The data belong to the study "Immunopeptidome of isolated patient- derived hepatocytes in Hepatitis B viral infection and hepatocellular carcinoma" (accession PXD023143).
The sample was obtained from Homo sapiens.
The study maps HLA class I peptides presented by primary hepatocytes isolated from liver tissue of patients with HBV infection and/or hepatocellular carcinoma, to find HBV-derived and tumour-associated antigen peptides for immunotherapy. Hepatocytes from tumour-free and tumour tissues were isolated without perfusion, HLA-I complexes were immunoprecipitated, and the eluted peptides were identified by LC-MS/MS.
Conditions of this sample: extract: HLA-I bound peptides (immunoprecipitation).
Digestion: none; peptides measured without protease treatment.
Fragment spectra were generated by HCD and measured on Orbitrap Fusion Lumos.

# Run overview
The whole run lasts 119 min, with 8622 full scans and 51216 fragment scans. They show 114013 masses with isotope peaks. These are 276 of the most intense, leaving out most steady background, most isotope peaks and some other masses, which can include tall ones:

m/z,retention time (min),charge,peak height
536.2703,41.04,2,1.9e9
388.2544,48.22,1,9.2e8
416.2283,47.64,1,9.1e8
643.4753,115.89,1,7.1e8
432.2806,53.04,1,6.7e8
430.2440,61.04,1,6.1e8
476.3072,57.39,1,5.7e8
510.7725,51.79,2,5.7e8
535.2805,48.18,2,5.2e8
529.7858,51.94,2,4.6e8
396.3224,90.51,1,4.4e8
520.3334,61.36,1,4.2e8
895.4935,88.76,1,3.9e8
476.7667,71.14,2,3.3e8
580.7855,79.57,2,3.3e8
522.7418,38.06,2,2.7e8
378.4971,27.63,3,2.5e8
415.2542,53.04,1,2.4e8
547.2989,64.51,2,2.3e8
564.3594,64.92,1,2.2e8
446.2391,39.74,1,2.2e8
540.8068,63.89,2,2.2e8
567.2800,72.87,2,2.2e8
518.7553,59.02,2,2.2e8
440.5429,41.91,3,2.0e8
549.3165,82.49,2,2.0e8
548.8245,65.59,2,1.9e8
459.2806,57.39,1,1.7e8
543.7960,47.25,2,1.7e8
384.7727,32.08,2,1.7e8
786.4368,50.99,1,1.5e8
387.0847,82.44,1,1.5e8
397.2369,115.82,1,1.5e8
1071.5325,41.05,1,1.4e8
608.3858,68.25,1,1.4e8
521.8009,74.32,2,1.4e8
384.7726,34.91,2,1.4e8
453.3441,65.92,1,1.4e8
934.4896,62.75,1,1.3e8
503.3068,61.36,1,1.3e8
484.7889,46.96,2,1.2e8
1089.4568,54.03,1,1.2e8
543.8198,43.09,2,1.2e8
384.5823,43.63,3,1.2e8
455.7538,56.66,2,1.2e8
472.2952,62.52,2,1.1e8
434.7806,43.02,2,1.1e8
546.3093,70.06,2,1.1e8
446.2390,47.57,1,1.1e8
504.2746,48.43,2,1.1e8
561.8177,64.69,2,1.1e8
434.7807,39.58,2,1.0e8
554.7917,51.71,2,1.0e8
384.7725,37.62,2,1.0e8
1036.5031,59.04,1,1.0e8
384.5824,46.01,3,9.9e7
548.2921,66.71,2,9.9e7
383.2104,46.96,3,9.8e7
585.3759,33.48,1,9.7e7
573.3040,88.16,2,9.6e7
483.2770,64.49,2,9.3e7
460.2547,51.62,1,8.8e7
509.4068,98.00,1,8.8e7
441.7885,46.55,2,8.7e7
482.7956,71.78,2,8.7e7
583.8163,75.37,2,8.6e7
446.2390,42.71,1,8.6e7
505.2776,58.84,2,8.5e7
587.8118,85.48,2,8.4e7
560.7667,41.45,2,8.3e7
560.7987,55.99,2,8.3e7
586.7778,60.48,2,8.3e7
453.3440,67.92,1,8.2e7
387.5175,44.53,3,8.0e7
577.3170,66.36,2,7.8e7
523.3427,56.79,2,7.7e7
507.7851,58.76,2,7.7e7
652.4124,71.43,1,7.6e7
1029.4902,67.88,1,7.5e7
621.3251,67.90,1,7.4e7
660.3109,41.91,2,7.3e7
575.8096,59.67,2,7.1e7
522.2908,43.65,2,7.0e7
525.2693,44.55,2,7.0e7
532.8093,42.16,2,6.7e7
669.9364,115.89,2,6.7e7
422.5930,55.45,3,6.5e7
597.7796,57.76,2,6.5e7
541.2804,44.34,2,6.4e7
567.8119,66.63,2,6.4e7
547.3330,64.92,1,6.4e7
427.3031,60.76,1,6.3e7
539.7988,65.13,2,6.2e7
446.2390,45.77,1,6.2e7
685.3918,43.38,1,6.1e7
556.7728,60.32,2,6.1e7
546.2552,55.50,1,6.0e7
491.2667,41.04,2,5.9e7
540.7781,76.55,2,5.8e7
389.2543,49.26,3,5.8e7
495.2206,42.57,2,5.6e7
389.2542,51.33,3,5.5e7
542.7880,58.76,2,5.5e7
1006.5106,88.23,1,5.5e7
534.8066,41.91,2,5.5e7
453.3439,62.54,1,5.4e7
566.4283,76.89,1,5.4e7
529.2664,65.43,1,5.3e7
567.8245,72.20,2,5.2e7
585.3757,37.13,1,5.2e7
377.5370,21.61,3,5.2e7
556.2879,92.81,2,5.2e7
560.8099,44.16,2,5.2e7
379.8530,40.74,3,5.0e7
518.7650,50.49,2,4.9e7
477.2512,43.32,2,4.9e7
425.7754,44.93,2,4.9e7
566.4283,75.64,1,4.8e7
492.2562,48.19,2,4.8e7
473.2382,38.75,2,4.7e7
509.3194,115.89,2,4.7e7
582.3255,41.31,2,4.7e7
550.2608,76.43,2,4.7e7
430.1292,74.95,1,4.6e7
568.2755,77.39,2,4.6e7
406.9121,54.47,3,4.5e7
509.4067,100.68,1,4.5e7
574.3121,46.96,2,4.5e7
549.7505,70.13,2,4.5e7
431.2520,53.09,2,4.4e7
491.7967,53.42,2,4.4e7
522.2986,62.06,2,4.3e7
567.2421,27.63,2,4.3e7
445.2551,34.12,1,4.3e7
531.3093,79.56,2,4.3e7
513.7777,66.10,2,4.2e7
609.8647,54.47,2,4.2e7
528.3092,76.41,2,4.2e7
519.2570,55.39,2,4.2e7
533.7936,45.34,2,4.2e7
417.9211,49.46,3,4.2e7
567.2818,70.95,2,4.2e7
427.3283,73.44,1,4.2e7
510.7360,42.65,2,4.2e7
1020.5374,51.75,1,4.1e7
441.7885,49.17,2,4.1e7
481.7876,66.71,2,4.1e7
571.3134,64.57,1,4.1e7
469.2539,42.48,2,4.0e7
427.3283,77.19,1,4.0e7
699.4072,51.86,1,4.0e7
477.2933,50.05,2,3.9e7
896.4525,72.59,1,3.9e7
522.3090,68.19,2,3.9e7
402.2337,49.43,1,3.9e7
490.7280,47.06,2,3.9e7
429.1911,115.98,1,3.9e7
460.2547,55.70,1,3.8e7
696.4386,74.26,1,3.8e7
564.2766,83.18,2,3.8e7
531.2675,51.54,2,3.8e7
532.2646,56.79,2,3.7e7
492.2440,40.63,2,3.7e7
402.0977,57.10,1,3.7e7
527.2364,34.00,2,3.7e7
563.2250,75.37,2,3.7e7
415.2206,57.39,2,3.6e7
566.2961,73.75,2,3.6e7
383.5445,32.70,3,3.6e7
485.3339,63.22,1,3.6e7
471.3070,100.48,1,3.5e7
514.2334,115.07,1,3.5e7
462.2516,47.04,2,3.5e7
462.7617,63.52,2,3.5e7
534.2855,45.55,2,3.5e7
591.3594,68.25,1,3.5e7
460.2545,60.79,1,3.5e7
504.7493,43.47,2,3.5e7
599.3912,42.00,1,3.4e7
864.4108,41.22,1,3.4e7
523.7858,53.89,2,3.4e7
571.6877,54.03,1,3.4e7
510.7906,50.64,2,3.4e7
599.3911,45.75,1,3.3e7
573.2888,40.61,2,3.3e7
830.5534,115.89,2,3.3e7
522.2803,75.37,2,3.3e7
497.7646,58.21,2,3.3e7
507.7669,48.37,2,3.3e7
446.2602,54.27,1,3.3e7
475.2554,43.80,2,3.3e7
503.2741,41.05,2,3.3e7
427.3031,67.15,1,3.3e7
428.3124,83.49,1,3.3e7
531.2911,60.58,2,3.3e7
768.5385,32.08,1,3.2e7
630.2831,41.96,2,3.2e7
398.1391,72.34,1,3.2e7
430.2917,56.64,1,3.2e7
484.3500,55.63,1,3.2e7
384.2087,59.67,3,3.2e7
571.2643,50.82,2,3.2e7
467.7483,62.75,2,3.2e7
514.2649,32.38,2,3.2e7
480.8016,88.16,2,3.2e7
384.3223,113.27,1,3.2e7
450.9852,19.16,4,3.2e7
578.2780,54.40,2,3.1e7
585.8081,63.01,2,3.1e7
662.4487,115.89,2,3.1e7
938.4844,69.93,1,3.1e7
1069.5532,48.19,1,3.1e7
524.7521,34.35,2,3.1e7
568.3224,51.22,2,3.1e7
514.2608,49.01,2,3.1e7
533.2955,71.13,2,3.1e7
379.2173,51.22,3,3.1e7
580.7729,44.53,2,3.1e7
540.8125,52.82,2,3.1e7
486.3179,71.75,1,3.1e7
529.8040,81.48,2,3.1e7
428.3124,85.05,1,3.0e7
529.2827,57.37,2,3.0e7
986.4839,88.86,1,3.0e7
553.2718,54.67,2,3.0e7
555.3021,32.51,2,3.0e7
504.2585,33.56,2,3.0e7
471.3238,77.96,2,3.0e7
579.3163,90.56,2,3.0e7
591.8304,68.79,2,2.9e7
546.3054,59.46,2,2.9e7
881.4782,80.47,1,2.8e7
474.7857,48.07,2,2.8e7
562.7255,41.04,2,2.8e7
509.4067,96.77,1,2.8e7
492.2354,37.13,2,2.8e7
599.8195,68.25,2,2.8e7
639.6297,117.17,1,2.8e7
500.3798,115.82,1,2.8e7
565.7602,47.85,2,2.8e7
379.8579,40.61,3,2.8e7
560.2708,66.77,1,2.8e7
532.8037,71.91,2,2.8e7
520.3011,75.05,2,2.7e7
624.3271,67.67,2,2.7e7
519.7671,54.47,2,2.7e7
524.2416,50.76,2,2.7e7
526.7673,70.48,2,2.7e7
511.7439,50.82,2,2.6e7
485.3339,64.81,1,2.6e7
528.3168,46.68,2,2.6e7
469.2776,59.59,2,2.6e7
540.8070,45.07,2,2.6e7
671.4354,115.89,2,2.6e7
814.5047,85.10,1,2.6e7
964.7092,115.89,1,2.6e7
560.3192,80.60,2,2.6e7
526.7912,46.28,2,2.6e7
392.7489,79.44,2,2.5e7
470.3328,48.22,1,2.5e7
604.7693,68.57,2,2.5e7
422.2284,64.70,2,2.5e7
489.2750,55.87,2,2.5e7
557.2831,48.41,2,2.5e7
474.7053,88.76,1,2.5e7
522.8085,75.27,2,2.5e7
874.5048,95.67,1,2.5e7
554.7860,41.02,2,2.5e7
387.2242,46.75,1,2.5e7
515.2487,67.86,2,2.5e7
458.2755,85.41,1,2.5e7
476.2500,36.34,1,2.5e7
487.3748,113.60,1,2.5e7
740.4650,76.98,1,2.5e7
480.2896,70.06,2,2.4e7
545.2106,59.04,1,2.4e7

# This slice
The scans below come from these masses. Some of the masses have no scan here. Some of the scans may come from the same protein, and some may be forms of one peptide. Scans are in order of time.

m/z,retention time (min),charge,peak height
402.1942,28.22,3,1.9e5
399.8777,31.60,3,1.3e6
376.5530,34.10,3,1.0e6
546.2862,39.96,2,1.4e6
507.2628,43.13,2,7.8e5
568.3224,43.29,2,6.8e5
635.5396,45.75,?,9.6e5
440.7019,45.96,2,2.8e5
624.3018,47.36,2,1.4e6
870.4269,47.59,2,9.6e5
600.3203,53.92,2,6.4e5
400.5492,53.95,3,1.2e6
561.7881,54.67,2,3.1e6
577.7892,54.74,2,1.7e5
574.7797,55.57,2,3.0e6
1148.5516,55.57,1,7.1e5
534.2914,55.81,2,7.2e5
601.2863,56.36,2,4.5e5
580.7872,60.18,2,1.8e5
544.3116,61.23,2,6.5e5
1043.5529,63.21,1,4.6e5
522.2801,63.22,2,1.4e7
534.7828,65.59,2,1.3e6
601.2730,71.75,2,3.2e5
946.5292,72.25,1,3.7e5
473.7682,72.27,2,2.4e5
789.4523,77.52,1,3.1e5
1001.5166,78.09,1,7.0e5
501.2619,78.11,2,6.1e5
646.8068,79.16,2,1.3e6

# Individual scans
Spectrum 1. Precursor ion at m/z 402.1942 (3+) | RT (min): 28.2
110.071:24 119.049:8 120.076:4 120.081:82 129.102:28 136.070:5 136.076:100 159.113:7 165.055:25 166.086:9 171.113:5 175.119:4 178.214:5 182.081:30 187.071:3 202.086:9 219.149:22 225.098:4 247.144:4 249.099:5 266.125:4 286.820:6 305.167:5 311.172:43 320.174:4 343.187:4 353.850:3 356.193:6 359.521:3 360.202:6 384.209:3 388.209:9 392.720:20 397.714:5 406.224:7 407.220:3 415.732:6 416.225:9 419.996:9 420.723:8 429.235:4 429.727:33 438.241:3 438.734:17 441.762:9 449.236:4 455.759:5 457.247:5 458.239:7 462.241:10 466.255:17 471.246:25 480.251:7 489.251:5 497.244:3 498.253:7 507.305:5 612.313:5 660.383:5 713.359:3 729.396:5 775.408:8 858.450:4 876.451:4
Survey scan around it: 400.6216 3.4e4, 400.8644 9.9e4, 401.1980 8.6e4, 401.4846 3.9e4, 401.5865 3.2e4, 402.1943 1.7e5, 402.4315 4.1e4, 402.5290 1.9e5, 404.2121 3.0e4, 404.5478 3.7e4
Proposed peptide: FVRKEDM[+15.9949]TY
Assignment confidence: 90%
From: Serine/arginine-rich splicing factor 1 (SRSF1, Q07955)
Fragment ions: [(120.081, "Imm-F"), (136.076, "Imm-Y"), (182.081, "y1"), (219.149, "a2"), (247.144, "b2"), (388.209, "b6++"), (660.383, "b5"), (775.408, "b6"), (858.450, "b7-CH4SO")]

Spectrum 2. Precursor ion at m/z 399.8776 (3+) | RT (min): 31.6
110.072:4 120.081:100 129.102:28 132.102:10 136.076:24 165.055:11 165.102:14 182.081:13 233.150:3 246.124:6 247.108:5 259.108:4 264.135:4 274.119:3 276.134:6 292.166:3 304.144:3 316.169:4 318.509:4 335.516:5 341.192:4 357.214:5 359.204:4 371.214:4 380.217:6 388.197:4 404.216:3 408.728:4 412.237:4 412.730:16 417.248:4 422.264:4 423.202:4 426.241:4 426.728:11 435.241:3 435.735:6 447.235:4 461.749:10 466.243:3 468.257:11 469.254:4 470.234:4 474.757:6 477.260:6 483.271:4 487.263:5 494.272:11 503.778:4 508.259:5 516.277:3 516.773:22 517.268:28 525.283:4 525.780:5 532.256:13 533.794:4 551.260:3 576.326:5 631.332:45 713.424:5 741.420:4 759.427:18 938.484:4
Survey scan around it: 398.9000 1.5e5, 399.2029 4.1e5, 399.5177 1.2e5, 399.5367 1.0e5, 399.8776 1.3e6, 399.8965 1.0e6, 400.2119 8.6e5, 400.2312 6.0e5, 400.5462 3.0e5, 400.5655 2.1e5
Proposed peptide: FQYKHRGVY
Assignment confidence: 99%
From: Ceruloplasmin (CP, P00450)
Fragment ions: [(110.072, "Imm-H"), (120.081, "Imm-F"), (136.076, "Imm-Y"), (182.081, "y1"), (259.108, "b2-NH3"), (276.134, "b2"), (292.166, "int. YK"), (316.169, "y5++"), (380.217, "y6++"), (422.264, "int. KHR"), (461.749, "y7++"), (494.272, "y4"), (517.268, "y8-NH3++"), (525.780, "y8++"), (631.332, "y5"), (759.427, "y6")]

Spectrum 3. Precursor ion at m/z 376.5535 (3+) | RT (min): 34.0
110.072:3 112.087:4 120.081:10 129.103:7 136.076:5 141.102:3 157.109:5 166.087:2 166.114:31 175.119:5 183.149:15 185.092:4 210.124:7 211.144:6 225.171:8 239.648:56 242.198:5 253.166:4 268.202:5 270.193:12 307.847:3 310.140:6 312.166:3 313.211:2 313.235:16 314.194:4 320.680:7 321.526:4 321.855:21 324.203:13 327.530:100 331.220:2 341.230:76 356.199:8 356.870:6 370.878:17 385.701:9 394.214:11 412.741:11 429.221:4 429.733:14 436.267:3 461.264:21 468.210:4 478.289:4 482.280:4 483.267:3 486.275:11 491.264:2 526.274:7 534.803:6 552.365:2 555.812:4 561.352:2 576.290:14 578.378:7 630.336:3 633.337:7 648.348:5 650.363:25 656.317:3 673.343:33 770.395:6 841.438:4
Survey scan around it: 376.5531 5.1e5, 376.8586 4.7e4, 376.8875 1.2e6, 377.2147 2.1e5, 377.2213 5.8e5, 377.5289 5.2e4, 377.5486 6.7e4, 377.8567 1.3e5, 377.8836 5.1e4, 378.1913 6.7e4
Proposed peptide: RIAPPDRRF
Assignment confidence: 99%
From: Nuclear envelope pore membrane protein POM 121 (POM121, Q96HA1) (or a close relative)
Fragment ions: [(112.087, "Imm-R-NH3"), (120.081, "Imm-F"), (166.087, "y1"), (239.648, "y3++"), (242.198, "a2"), (253.166, "b2-NH3"), (270.193, "b2"), (310.140, "int. PPD"), (313.211, "int. RR"), (313.235, "a3"), (324.203, "b3-NH3"), (341.230, "b3"), (370.878, "precursor-NH3+++"), (385.701, "y6-NH3++"), (394.214, "y6++"), (429.733, "y7++"), (461.264, "y3-NH3"), (478.289, "y3"), (486.275, "y8++"), (576.290, "y4-NH3"), (633.337, "b6-NH3"), (650.363, "b6"), (673.343, "y5-NH3"), (770.395, "y6-NH3"), (841.438, "y7-NH3")]

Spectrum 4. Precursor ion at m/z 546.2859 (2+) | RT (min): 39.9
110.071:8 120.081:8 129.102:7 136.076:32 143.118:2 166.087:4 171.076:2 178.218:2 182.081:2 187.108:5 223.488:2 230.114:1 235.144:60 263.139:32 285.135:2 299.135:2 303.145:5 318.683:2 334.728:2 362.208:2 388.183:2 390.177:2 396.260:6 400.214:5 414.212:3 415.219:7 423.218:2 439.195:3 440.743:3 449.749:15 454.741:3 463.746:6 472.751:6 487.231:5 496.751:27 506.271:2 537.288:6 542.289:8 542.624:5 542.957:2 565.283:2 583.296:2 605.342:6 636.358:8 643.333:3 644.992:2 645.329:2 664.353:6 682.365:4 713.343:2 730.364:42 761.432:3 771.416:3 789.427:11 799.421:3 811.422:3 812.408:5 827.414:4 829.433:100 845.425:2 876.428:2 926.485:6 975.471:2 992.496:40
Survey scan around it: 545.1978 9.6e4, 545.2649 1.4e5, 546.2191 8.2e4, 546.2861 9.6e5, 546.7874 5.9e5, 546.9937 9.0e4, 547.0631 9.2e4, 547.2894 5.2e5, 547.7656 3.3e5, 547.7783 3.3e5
Proposed peptide: VYVSRPSHF
Assignment confidence: 99%
From: Signal transducer and activator of transcription 2 (STAT2, P52630)
Fragment ions: [(110.071, "Imm-H"), (120.081, "Imm-F"), (136.076, "Imm-Y"), (166.087, "y1"), (187.108, "int. VS"), (235.144, "a2"), (263.139, "b2"), (285.135, "y2-H2O"), (303.145, "y2"), (362.208, "b3"), (390.177, "y3"), (415.219, "y7++"), (454.741, "b8-H2O++"), (463.746, "b8++"), (487.231, "y4"), (496.751, "y8++"), (506.271, "int. YVSR"), (605.342, "b5"), (643.333, "y5"), (713.343, "y6-NH3"), (730.364, "y6"), (761.432, "a7"), (771.416, "b7-H2O"), (789.427, "b7"), (811.422, "y7-H2O"), (812.408, "y7-NH3"), (829.433, "y7"), (926.485, "b8"), (975.471, "y8-NH3"), (992.496, "y8")]

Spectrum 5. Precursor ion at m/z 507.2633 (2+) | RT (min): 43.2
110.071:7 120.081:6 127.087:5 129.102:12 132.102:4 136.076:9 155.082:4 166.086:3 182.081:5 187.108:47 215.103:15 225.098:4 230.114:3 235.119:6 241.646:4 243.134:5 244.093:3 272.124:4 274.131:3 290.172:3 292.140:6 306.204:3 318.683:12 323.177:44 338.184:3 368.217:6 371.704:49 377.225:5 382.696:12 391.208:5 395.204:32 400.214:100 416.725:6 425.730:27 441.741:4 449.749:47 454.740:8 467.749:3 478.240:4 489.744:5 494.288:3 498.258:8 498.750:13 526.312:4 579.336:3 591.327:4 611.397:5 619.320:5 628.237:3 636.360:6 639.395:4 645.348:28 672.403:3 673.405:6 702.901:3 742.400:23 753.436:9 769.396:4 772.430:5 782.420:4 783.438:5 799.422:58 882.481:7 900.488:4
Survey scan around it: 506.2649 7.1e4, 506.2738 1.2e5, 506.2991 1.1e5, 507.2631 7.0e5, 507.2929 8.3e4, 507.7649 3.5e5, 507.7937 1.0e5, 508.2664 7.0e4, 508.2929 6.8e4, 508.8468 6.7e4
Proposed peptide: DVGPHIGRY
Assignment confidence: 99%
From: Neuropilin-1 (NRP1, O14786)
Fragment ions: [(110.071, "Imm-H"), (127.087, "int. GP-CO"), (136.076, "Imm-Y"), (155.082, "int. GP"), (182.081, "y1"), (187.108, "a2"), (215.103, "b2"), (235.119, "int. PH"), (272.124, "b3"), (292.140, "int. GPH"), (323.177, "y5++"), (338.184, "y2"), (371.704, "y6++"), (391.208, "int. VGPH"), (395.204, "y3"), (400.214, "y7++"), (416.725, "b8++"), (449.749, "y8++"), (498.258, "precursor-H2O++"), (498.750, "precursor-NH3++"), (591.327, "a6"), (619.320, "b6"), (645.348, "y5"), (742.400, "y6"), (799.422, "y7")]

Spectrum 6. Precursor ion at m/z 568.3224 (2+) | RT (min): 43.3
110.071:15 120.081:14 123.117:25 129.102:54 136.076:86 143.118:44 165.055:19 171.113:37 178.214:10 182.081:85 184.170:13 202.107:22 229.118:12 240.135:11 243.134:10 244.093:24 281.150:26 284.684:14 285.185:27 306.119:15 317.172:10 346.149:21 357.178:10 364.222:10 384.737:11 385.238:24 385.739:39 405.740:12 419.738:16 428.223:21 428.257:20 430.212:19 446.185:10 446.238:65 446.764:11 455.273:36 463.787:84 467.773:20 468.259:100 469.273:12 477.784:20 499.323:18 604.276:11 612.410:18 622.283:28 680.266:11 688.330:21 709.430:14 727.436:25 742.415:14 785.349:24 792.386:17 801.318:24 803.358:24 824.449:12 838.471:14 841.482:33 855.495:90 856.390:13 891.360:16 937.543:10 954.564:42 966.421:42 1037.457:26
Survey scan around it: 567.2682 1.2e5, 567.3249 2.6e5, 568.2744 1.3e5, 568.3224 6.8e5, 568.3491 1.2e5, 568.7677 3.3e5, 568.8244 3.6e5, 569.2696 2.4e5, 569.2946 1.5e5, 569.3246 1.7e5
Proposed peptide: KEKIIDQVY
Assignment confidence: 99%
From: Plexin-B2 (PLXNB2, O15031)
Fragment ions: [(136.076, "Imm-Y"), (182.081, "y1"), (240.135, "b2-H2O"), (281.150, "y2"), (357.178, "int. IDQ"), (364.222, "b6++"), (419.738, "b7-NH3++"), (469.273, "b8-NH3++"), (477.784, "b8++"), (499.323, "b4"), (612.410, "b5"), (709.430, "b6-H2O"), (727.436, "b6"), (838.471, "b7-NH3"), (855.495, "b7"), (937.543, "b8-NH3"), (954.564, "b8")]
Likely also present: VAYDSKQYY (2+, m/z 568.77): b2 171.113, y5 688.330, b7 792.386, y6 803.358, y7 966.421, y8 1037.457

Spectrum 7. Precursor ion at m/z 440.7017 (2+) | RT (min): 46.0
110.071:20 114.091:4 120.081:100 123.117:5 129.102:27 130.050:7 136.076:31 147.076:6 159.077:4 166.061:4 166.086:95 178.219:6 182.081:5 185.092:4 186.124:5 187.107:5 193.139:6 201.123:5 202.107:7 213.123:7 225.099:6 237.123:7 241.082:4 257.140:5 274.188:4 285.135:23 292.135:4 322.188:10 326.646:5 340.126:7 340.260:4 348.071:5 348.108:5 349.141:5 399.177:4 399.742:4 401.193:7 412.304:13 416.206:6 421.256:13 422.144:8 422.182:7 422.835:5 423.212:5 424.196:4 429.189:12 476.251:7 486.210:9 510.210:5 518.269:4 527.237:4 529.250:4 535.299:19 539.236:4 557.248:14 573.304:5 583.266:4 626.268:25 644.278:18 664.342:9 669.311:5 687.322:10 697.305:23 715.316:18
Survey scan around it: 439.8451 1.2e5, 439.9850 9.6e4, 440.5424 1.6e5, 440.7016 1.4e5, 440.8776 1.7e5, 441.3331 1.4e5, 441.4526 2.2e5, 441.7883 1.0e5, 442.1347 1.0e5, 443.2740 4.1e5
Proposed peptide: GSFHGASAF
Assignment confidence: 99%
From: E3 ubiquitin-protein ligase Arkadia (RNF111, Q6ZNA4)
Fragment ions: [(110.071, "Imm-H"), (120.081, "Imm-F"), (159.077, "int. AS"), (166.086, "y1"), (237.123, "y2"), (257.140, "int. FH-CO"), (285.135, "int. FH"), (401.193, "a4"), (429.189, "b4"), (486.210, "b5"), (529.250, "a6"), (539.236, "b6-H2O"), (557.248, "b6"), (626.268, "b7-H2O"), (644.278, "b7"), (687.322, "a8"), (697.305, "b8-H2O"), (715.316, "b8")]

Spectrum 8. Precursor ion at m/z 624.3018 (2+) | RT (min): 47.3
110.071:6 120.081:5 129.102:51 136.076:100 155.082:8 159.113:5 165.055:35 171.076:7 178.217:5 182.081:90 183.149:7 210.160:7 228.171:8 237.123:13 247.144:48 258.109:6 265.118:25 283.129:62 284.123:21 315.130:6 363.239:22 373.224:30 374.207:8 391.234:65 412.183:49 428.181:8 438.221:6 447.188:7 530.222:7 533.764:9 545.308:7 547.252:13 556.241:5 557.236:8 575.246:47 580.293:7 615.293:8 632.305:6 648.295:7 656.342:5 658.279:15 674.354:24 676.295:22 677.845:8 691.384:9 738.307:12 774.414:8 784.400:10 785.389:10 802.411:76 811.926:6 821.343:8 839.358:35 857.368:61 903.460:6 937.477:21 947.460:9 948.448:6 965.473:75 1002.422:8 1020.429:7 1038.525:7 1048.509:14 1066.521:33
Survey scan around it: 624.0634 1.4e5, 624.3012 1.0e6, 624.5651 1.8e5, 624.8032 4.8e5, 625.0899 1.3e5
Proposed peptide: KVYPGEQYTY
Assignment confidence: 99%
From: Ceruloplasmin (CP, P00450)
Fragment ions: [(136.076, "Imm-Y"), (155.082, "int. PG"), (182.081, "y1"), (210.160, "b2-H2O"), (228.171, "b2"), (258.109, "int. EQ"), (265.118, "y2-H2O"), (283.129, "y2"), (284.123, "int. PGE"), (315.130, "int. GEQ"), (363.239, "a3"), (373.224, "b3-H2O"), (374.207, "b3-NH3"), (391.234, "b3"), (412.183, "int. PGEQ"), (428.181, "y3-H2O"), (447.188, "int. YPGE"), (533.764, "b9++"), (545.308, "b5"), (556.241, "y4-H2O"), (575.246, "int. PGEQY"), (615.293, "precursor-H2O++"), (656.342, "b6-H2O"), (674.354, "b6"), (676.295, "int. PGEQYT"), (774.414, "a7"), (784.400, "b7-H2O"), (785.389, "b7-NH3"), (802.411, "b7"), (839.358, "y7-H2O"), (857.368, "y7"), (937.477, "a8"), (947.460, "b8-H2O"), (948.448, "b8-NH3"), (965.473, "b8"), (1002.422, "y8-H2O"), (1020.429, "y8"), (1038.525, "a9"), (1048.509, "b9-H2O"), (1066.521, "b9")]

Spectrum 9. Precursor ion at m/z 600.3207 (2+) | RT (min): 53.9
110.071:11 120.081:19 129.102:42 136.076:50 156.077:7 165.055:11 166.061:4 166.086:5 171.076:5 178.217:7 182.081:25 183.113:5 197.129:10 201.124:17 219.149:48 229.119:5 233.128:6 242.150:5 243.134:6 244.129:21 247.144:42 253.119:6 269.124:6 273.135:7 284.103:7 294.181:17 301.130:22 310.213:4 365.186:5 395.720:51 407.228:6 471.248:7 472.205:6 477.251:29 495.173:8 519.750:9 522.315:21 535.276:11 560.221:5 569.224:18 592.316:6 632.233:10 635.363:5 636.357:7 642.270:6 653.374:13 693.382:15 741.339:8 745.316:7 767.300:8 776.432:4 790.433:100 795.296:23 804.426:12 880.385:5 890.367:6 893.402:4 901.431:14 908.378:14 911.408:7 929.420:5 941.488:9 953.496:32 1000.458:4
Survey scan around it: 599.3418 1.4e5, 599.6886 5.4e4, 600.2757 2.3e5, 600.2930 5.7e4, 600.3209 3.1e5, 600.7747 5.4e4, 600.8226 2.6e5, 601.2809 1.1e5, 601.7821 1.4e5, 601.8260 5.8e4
Proposed peptide: FVYPGNPLRH
Assignment confidence: 99%
From: Constitutive coactivator of peroxisome proliferator-activated receptor gamma (FAM120B, Q96EK7)
Fragment ions: [(110.071, "Imm-H"), (120.081, "Imm-F"), (136.076, "Imm-Y"), (156.077, "y1"), (219.149, "a2"), (247.144, "b2"), (269.124, "int. PGN"), (395.720, "y7++"), (477.251, "y8++"), (522.315, "y4"), (635.363, "int. PGNPLR"), (636.357, "y5"), (693.382, "y6"), (790.433, "y7"), (953.496, "y8")]
Likely also present: YHSDEYIKF (2+, m/z 601.28): y1 166.086, y2 294.181, b2 301.130, b5 632.233, b6 795.296, y7 901.431, b7 908.378

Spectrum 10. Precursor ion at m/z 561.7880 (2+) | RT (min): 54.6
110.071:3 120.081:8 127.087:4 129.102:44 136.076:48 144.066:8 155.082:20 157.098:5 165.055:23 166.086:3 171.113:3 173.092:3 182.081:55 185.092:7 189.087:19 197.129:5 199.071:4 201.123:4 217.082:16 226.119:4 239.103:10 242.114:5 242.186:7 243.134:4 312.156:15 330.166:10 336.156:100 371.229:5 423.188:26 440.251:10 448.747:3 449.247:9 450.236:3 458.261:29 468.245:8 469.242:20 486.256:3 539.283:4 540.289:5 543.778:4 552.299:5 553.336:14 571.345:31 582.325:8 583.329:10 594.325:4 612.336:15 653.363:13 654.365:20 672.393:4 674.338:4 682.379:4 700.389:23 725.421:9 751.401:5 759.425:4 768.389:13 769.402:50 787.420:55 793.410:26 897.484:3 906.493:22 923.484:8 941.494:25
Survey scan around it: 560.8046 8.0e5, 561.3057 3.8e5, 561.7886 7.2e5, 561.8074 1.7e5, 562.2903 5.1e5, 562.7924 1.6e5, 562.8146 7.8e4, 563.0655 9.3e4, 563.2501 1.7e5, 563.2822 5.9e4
Proposed peptide: DTIKIESPGY
Assignment confidence: 99%
From: Neuropilin-1 (NRP1, O14786)
Fragment ions: [(127.087, "int. PG-CO"), (136.076, "Imm-Y"), (155.082, "int. PG"), (157.098, "int. SP-CO"), (182.081, "y1"), (185.092, "int. SP"), (189.087, "a2"), (199.071, "b2-H2O"), (217.082, "b2"), (239.103, "y2"), (242.114, "int. SPG"), (242.186, "int. IK"), (243.134, "int. IE"), (312.156, "b3-H2O"), (330.166, "b3"), (336.156, "y3"), (371.229, "int. KIE"), (423.188, "y4"), (440.251, "b4-H2O"), (458.261, "b4"), (553.336, "b5-H2O"), (571.345, "b5"), (672.393, "a6"), (682.379, "b6-H2O"), (700.389, "b6"), (759.425, "a7"), (787.420, "b7"), (793.410, "y7"), (906.493, "y8"), (923.484, "b9-H2O"), (941.494, "b9")]

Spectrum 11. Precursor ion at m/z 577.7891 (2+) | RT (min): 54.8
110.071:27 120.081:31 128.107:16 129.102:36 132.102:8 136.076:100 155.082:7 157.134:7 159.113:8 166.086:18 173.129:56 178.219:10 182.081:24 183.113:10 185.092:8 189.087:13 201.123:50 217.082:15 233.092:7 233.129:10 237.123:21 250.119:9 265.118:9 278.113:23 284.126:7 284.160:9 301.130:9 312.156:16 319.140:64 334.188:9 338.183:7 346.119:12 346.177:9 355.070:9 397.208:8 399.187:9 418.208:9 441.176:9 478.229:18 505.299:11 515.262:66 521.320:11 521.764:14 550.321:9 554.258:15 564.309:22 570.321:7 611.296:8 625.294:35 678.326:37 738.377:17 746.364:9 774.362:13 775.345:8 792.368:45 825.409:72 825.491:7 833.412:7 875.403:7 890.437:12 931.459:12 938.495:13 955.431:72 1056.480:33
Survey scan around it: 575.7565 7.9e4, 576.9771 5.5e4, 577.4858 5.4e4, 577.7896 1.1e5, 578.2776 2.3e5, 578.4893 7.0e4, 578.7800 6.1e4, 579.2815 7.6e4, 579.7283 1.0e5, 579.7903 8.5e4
Proposed peptide: DTISLASERY
Assignment confidence: 99%
From: Src kinase-associated phosphoprotein 2 (SKAP2, O75563)
Fragment ions: [(136.076, "Imm-Y"), (182.081, "y1"), (189.087, "a2"), (217.082, "b2"), (312.156, "b3-H2O"), (338.183, "y2"), (399.187, "b4-H2O"), (554.258, "y4"), (625.294, "y5"), (738.377, "y6"), (825.409, "y7"), (938.495, "y8")]
Likely also present: VTYNYPVHY (2+, m/z 578.28): b2 201.123, y2 319.140, y3 418.208, b4 478.229, y4 515.262, y5 678.326, y6 792.368, y7 955.431, y8 1056.480

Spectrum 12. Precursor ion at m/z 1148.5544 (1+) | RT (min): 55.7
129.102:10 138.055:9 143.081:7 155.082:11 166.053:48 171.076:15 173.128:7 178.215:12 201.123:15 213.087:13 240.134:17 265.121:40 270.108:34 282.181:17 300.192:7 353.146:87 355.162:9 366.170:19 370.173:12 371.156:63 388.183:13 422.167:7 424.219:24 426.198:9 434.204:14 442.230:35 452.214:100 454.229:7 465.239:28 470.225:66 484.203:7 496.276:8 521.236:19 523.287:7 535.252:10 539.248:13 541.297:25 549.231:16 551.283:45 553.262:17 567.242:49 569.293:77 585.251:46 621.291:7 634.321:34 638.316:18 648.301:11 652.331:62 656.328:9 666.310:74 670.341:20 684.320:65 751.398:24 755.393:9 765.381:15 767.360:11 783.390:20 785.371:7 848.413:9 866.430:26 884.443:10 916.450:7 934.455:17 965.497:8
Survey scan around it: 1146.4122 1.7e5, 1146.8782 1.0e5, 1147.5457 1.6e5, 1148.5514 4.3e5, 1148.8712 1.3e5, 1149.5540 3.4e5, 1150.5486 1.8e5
Proposed peptide: DVPDGTVVTVM[+15.9949]
Assignment confidence: 99%
From: Runt-related transcription factor 3 (RUNX3, Q13761)
Fragment ions: [(166.053, "y1"), (201.123, "y2-CH4SO"), (265.121, "y2"), (270.108, "int. PDG"), (282.181, "int. TVV-H2O"), (300.192, "int. TVV"), (366.170, "y3"), (371.156, "int. PDGT"), (465.239, "y4"), (470.225, "int. PDGTV"), (484.203, "b5"), (567.242, "b6-H2O"), (569.293, "int. PDGTVV"), (585.251, "b6"), (656.328, "a7"), (666.310, "b7-H2O"), (684.320, "b7"), (755.393, "a8"), (765.381, "b8-H2O"), (783.390, "b8"), (866.430, "b9-H2O"), (884.443, "b9"), (916.450, "y9-H2O"), (934.455, "y9"), (965.497, "b10-H2O")]

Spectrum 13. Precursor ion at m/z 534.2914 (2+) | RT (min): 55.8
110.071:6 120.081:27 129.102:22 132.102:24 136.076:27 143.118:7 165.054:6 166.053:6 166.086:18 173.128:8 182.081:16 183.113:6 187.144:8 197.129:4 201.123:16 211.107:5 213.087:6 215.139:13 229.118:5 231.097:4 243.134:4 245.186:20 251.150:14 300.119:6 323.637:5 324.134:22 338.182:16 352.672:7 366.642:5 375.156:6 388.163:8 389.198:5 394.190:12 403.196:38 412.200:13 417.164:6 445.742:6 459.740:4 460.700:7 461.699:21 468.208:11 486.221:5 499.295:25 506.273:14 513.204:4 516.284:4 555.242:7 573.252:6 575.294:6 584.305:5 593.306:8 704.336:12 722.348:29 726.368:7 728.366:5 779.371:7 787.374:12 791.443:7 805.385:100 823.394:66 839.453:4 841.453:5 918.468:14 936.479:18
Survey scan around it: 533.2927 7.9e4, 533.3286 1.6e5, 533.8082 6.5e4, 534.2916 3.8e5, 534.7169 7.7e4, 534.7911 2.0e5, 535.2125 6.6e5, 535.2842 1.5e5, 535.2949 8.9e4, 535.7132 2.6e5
Proposed peptide: IHSPASETLL
Assignment confidence: 99%
From: Ferry endosomal RAB5 effector complex subunit 3 (FERRY3, Q9NQ89)
Fragment ions: [(110.071, "Imm-H"), (132.102, "y1"), (187.144, "int. TL-CO"), (197.129, "int. TL-H2O"), (213.087, "int. ET-H2O"), (215.139, "int. TL"), (231.097, "int. ET"), (245.186, "y2"), (251.150, "b2"), (338.182, "b3"), (352.672, "b7-H2O++"), (403.196, "b8-H2O++"), (412.200, "b8++"), (459.740, "b9-H2O++"), (486.221, "int. PASET"), (506.273, "b5"), (575.294, "b6-H2O"), (593.306, "b6"), (704.336, "b7-H2O"), (722.348, "b7"), (805.385, "b8-H2O"), (823.394, "b8"), (918.468, "b9-H2O"), (936.479, "b9")]

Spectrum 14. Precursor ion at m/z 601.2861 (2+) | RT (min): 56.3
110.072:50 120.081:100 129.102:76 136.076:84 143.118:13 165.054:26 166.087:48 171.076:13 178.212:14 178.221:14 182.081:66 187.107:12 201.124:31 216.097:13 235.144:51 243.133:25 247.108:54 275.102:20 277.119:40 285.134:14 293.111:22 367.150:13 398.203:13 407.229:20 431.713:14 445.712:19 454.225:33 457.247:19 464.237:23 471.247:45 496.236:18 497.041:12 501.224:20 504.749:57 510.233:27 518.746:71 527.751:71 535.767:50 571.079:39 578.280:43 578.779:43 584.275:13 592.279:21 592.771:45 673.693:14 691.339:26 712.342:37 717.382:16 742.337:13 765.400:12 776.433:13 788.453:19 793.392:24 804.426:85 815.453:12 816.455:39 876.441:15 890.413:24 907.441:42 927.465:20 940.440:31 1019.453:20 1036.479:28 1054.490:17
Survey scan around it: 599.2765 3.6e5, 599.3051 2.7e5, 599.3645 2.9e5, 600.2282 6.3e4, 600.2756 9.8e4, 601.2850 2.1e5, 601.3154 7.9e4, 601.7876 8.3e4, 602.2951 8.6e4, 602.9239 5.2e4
Proposed peptide: [-17.0265]-QYSKRFNEF
Assignment confidence: 98%
From: Phosphatidylinositol 5-phosphate 4-kinase type-2 beta (PIP4K2B, P78356)
Fragment ions: [(120.081, "Imm-F"), (136.076, "Imm-Y"), (166.087, "y1"), (247.108, "a2"), (275.102, "b2"), (277.119, "y2-H2O"), (445.712, "b7-NH3++"), (454.225, "b7++"), (464.237, "y7++"), (510.233, "b8-NH3++"), (518.746, "b8++"), (592.279, "precursor-H2O++"), (592.771, "precursor-NH3++"), (712.342, "y5"), (765.400, "a6"), (793.392, "b6"), (890.413, "b7-NH3"), (907.441, "b7"), (927.465, "y7"), (1019.453, "b8-NH3"), (1036.479, "b8")]

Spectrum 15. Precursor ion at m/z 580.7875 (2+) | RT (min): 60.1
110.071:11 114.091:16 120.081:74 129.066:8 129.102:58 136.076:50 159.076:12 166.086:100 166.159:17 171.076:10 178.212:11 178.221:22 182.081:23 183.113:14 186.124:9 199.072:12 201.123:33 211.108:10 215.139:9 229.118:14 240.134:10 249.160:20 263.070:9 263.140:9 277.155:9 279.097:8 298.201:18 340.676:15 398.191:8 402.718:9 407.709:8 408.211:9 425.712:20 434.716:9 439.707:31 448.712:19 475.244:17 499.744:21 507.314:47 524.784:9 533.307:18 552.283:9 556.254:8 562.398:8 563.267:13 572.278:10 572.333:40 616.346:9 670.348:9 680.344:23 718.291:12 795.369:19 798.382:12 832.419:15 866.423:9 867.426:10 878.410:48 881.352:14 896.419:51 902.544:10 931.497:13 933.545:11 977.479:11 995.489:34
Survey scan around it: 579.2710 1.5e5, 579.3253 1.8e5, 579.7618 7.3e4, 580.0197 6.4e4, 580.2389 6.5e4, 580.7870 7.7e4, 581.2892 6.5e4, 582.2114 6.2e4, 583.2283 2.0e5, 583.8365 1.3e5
Proposed peptide: KQYIM[+15.9949]DTVF
Assignment confidence: 99%
From: TLR adapter interacting with SLC15A4 on the lysosome (TASL, Q9HAI6)
Fragment ions: [(120.081, "Imm-F"), (136.076, "Imm-Y"), (166.086, "y1"), (183.113, "int. TV-H2O"), (201.123, "int. TV"), (240.134, "b2-NH3"), (249.160, "int. YI-CO"), (263.070, "int. M[+15.9949]D"), (277.155, "int. YI"), (340.676, "b5++"), (398.191, "b6++"), (439.707, "b7-H2O++"), (448.712, "b7++"), (533.307, "b4"), (572.278, "precursor-NH3++"), (616.346, "b5-CH4SO"), (680.344, "b5"), (795.369, "b6"), (832.419, "b7-CH4SO"), (878.410, "b7-H2O"), (896.419, "b7"), (977.479, "b8-H2O"), (995.489, "b8")]

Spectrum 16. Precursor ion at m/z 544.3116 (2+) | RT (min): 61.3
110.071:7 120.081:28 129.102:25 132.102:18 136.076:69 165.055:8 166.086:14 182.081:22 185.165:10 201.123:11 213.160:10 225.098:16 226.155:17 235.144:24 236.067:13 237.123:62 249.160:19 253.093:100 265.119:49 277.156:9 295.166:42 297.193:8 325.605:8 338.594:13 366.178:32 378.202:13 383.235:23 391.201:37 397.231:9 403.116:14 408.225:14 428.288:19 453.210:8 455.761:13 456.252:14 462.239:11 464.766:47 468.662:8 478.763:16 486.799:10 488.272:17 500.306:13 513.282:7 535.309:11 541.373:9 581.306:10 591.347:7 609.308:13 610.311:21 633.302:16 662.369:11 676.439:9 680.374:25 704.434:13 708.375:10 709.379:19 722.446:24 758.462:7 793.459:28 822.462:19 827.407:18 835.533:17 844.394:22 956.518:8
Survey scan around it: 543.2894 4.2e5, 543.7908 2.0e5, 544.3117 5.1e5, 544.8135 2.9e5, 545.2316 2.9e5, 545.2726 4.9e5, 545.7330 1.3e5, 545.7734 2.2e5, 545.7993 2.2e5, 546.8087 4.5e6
Proposed peptide: DHISKVLYL
Assignment confidence: 99%
From: Constitutive coactivator of peroxisome proliferator-activated receptor gamma (FAM120B, Q96EK7)
Fragment ions: [(110.071, "Imm-H"), (132.102, "y1"), (136.076, "Imm-Y"), (225.098, "a2"), (253.093, "b2"), (277.156, "y2-H2O"), (295.166, "y2"), (366.178, "b3"), (397.231, "b7++"), (428.288, "int. ISKV"), (453.210, "b4"), (478.763, "b8++"), (486.799, "y8++"), (535.309, "precursor-H2O++"), (581.306, "b5"), (662.369, "b6-H2O"), (680.374, "b6"), (704.434, "y6-H2O"), (722.446, "y6"), (793.459, "b7"), (835.533, "y7"), (956.518, "b8")]

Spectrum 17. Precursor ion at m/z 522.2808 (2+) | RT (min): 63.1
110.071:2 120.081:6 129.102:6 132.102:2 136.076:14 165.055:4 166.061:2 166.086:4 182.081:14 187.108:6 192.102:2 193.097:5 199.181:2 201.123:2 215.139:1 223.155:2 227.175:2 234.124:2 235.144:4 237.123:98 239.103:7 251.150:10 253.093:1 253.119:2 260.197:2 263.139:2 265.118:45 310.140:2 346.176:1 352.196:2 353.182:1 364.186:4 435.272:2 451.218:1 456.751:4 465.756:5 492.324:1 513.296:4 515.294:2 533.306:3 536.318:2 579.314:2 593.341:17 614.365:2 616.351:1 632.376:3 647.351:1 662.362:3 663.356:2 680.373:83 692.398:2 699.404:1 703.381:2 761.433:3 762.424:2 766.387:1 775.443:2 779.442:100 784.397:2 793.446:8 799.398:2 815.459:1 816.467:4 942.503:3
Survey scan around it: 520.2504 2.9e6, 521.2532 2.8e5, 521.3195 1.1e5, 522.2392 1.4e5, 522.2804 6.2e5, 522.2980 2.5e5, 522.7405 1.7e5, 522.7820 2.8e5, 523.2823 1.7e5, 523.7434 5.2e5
Proposed peptide: TYVSGTLRF
Assignment confidence: 99%
From: Choline/ethanolaminephosphotransferase 1 (CEPT1, Q9Y6K0)
Fragment ions: [(120.081, "Imm-F"), (136.076, "Imm-Y"), (166.086, "y1"), (187.108, "int. VS"), (215.139, "int. TL"), (235.144, "int. YV-CO"), (237.123, "a2"), (263.139, "int. YV"), (265.118, "b2"), (346.176, "b3-H2O"), (364.186, "b3"), (435.272, "y3"), (451.218, "b4"), (536.318, "y4"), (593.341, "y5"), (662.362, "y6-H2O"), (680.373, "y6"), (761.433, "y7-H2O"), (779.442, "y7"), (942.503, "y8")]

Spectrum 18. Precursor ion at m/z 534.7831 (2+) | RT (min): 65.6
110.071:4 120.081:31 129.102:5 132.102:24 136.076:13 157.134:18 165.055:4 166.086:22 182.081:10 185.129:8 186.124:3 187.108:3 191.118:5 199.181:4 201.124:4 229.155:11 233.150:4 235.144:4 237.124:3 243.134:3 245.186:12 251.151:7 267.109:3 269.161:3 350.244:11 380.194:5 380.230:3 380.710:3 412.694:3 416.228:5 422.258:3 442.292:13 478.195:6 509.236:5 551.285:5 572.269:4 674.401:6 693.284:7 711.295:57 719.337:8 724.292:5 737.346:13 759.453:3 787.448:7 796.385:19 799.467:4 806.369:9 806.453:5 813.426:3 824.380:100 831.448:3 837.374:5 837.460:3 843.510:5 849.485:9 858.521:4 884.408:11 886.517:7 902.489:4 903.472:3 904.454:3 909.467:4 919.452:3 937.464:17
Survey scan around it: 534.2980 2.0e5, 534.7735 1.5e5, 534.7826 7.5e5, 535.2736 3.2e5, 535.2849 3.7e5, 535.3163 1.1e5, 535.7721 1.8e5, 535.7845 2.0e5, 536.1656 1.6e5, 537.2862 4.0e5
Proposed peptide: LHEESDLLL
Assignment confidence: 99%
From: Schlafen family member 5 (SLFN5, Q08AF3)
Fragment ions: [(110.071, "Imm-H"), (132.102, "y1"), (245.186, "y2"), (251.151, "b2"), (267.109, "int. HE"), (380.194, "b3"), (412.694, "b7++"), (509.236, "b4"), (693.284, "b6-H2O"), (711.295, "b6"), (796.385, "a7"), (806.369, "b7-H2O"), (824.380, "b7"), (909.467, "a8"), (919.452, "b8-H2O"), (937.464, "b8")]

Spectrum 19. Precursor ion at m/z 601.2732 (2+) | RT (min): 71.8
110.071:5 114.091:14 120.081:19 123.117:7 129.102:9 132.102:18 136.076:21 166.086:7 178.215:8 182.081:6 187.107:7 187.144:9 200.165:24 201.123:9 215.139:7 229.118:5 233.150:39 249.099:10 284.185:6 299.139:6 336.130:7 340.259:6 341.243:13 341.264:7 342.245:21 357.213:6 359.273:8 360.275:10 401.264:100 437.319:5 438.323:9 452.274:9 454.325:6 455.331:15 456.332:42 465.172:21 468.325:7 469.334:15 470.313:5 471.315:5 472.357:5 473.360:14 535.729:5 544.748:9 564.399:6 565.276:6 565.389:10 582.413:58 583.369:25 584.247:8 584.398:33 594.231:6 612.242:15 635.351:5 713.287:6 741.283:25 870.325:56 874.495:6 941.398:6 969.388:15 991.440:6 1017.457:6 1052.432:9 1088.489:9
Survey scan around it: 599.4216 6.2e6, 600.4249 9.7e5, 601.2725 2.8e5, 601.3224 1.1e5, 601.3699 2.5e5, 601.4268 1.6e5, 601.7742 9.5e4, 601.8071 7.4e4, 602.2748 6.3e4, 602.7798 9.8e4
Proposed peptide: [-17.0265]-QHSEFEEVTI
Assignment confidence: 99%
From: Zinc finger MIZ domain-containing protein 1 (ZMIZ1, Q9ULJ6)
Fragment ions: [(110.071, "Imm-H"), (114.091, "y1-H2O"), (120.081, "Imm-F"), (132.102, "y1"), (215.139, "y2-H2O"), (233.150, "y2"), (249.099, "b2"), (336.130, "b3"), (465.172, "b4"), (535.729, "b9++"), (584.247, "a5"), (594.231, "b5-H2O"), (612.242, "b5"), (713.287, "a6"), (741.283, "b6"), (870.325, "b7"), (941.398, "a8"), (969.388, "b8"), (1052.432, "b9-H2O")]

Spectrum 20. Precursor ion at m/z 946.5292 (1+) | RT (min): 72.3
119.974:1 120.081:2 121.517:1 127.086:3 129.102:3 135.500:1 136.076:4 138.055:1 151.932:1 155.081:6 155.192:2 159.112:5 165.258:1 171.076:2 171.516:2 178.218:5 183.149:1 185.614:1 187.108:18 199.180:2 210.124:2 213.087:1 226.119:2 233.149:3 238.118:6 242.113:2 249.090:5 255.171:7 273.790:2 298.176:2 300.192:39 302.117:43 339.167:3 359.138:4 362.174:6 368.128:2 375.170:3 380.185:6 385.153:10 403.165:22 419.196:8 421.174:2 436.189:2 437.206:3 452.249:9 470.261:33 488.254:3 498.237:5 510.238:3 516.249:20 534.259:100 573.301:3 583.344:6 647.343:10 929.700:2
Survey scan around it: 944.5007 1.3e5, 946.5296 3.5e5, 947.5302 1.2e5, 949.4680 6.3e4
Proposed peptide: SVIIPGM[+15.9949]TL
Assignment confidence: 99%
From: Tubby-related protein 3 (TULP3, O75386)
Fragment ions: [(127.086, "int. PG-CO"), (155.081, "int. PG"), (159.112, "a2"), (187.108, "b2"), (233.149, "y2"), (249.090, "int. M[+15.9949]T"), (300.192, "b3"), (302.117, "int. PGM[+15.9949]"), (362.174, "y3-H2O"), (380.185, "y3"), (403.165, "int. PGM[+15.9949]T"), (419.196, "y4-H2O"), (437.206, "y4"), (470.261, "y5-CH4SO"), (516.249, "y5-H2O"), (534.259, "y5"), (583.344, "y6-CH4SO"), (647.343, "y6")]

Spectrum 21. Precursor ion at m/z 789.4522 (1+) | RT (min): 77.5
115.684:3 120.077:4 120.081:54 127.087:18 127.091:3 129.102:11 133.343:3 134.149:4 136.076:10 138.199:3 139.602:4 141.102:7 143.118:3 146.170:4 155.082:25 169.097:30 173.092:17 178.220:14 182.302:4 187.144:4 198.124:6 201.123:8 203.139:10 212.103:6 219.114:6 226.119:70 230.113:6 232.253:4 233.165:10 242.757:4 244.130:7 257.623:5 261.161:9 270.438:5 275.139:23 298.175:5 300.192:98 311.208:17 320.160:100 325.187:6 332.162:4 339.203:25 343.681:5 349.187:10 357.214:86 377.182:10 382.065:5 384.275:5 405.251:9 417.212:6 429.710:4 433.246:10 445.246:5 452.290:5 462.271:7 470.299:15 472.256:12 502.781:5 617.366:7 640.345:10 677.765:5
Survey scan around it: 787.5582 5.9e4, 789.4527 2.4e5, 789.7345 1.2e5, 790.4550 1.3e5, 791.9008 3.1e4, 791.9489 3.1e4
Proposed peptide: TAFIGPAL
Assignment confidence: 90%
From: Choline/ethanolaminephosphotransferase 1 (CEPT1, Q9Y6K0)
Fragment ions: [(120.081, "Imm-F"), (127.087, "int. GP-CO"), (141.102, "int. PA-CO"), (155.082, "int. GP"), (169.097, "int. PA"), (173.092, "b2"), (203.139, "y2"), (219.114, "int. AF"), (226.119, "int. GPA"), (233.165, "int. FI-CO"), (261.161, "int. FI"), (300.192, "y3"), (320.160, "b3"), (339.203, "y4-H2O"), (357.214, "y4"), (405.251, "a4"), (433.246, "b4"), (470.299, "y5"), (472.256, "b5-H2O"), (617.366, "y6"), (640.345, "b7-H2O")]

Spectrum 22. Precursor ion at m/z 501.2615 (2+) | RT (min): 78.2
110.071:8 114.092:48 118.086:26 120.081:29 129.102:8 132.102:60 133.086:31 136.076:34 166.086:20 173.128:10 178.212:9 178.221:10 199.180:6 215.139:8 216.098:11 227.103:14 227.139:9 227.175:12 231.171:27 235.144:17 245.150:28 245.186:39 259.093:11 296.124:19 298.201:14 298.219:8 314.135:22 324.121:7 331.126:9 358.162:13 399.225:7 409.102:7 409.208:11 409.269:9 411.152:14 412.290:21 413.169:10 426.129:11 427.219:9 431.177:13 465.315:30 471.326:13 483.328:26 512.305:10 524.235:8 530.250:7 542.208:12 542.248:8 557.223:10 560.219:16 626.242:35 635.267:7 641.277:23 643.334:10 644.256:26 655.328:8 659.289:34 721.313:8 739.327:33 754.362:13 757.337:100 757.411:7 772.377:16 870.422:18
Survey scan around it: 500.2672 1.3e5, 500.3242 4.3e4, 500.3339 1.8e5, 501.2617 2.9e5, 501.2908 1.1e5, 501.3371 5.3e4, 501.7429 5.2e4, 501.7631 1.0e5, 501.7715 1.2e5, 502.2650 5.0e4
Proposed peptide: SQDPESLLL
Assignment confidence: 85%
Not ruled out: PESLENSIL (15%)
From: Signal transducer and activator of transcription 2 (STAT2, P52630)
Fragment ions, taking the likeliest candidate: [(114.092, "y1-H2O"), (132.102, "y1"), (216.098, "b2"), (227.175, "y2-H2O"), (245.186, "y2"), (296.124, "int. PES-H2O"), (314.135, "int. PES"), (331.126, "b3"), (411.152, "b4-NH3"), (427.219, "int. PESL"), (557.223, "b5"), (626.242, "b6-H2O"), (644.256, "b6"), (739.327, "b7-H2O"), (757.337, "b7"), (870.422, "b8")]

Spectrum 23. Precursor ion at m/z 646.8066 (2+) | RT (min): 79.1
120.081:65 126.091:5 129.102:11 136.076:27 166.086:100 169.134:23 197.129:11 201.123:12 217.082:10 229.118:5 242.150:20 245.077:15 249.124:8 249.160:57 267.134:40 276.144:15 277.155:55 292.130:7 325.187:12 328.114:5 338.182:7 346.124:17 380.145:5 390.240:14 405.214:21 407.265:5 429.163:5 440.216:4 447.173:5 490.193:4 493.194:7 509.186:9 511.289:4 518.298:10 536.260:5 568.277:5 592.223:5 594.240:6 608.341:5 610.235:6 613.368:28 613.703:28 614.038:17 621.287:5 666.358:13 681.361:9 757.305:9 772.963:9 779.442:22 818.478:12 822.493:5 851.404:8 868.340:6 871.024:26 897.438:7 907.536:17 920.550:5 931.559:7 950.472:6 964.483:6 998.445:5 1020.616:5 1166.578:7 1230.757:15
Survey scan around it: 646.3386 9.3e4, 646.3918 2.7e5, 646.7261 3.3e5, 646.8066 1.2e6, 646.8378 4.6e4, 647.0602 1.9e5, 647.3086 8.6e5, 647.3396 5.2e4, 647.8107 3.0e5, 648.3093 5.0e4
Proposed peptide: LYLQYTDETF
Assignment confidence: 99%
From: Ceruloplasmin (CP, P00450)
Fragment ions: [(120.081, "Imm-F"), (136.076, "Imm-Y"), (166.086, "y1"), (217.082, "int. TD"), (242.150, "int. LQ"), (245.077, "int. DE"), (249.124, "y2-H2O"), (249.160, "a2"), (267.134, "y2"), (277.155, "b2"), (292.130, "int. QY"), (328.114, "int. TDE-H2O"), (346.124, "int. TDE"), (380.145, "int. YTD"), (390.240, "b3"), (405.214, "int. YLQ"), (447.173, "int. TDET"), (493.194, "y4-H2O"), (509.186, "int. YTDE"), (518.298, "b4"), (568.277, "int. YLQY"), (594.240, "y5-H2O"), (681.361, "b5"), (757.305, "y6-H2O"), (897.438, "b7"), (998.445, "y8-H2O")]

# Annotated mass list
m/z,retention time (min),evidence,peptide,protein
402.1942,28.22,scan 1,FVRKEDM[+15.9949]TY,SRSF1
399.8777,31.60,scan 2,FQYKHRGVY,CP
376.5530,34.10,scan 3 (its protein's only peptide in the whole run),RIAPPDRRF,POM121 (or a close relative) (rests on one peptide)
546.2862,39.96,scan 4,VYVSRPSHF,STAT2
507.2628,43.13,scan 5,DVGPHIGRY,NRP1
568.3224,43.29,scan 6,KEKIIDQVY,PLXNB2
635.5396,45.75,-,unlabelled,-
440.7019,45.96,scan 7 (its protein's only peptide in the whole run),GSFHGASAF,RNF111 (rests on one peptide)
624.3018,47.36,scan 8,KVYPGEQYTY,CP
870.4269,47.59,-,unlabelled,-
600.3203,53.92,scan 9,FVYPGNPLRH,FAM120B
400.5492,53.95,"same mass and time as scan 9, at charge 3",FVYPGNPLRH,FAM120B
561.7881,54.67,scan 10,DTIKIESPGY,NRP1
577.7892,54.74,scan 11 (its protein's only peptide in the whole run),DTISLASERY,SKAP2 (rests on one peptide)
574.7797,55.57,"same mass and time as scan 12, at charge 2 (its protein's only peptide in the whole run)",DVPDGTVVTVM[+15.9949],RUNX3 (rests on one peptide)
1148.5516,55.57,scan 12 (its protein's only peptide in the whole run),DVPDGTVVTVM[+15.9949],RUNX3 (rests on one peptide)
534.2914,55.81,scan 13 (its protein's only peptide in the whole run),IHSPASETLL,FERRY3 (rests on one peptide)
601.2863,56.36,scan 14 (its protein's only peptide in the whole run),[-17.0265]-QYSKRFNEF,PIP4K2B (rests on one peptide)
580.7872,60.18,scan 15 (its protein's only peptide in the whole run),KQYIM[+15.9949]DTVF,TASL (rests on one peptide)
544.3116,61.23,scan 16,DHISKVLYL,FAM120B
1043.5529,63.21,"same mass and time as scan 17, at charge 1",TYVSGTLRF,CEPT1
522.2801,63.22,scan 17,TYVSGTLRF,CEPT1
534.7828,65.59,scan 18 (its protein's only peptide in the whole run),LHEESDLLL,SLFN5 (rests on one peptide)
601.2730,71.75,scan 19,[-17.0265]-QHSEFEEVTI,ZMIZ1
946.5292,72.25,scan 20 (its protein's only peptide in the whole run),SVIIPGM[+15.9949]TL,TULP3 (rests on one peptide)
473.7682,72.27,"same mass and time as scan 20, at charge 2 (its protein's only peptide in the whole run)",SVIIPGM[+15.9949]TL,TULP3 (rests on one peptide)
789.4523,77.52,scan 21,TAFIGPAL,CEPT1
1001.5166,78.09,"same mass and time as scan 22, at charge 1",SQDPESLLL,STAT2
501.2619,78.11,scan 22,SQDPESLLL,STAT2
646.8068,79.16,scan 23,LYLQYTDETF,CP

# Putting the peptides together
- Scans 2, 8 and 23: 3 peptides of Ceruloplasmin (CP, P00450). These scans cover residues 71-80, 148-157 and 1003-1011 of its 1065 residues.
- Scans 4 and 22: 2 peptides of Signal transducer and activator of transcription 2 (STAT2, P52630). These scans cover residues 75-83 and 832-840 of its 851 residues.
- Scans 5 and 10: 2 peptides of Neuropilin-1 (NRP1, O14786). These scans cover residues 29-38 and 219-227 of its 923 residues.
- Scans 9 and 16: 2 peptides of Constitutive coactivator of peroxisome proliferator-activated receptor gamma (FAM120B, Q96EK7). These scans cover residues 269-277 and 651-660 of its 910 residues.
- Scans 17 and 21: 2 peptides of Choline/ethanolaminephosphotransferase 1 (CEPT1, Q9Y6K0). These scans cover residues 200-208 and 349-356 of its 416 residues.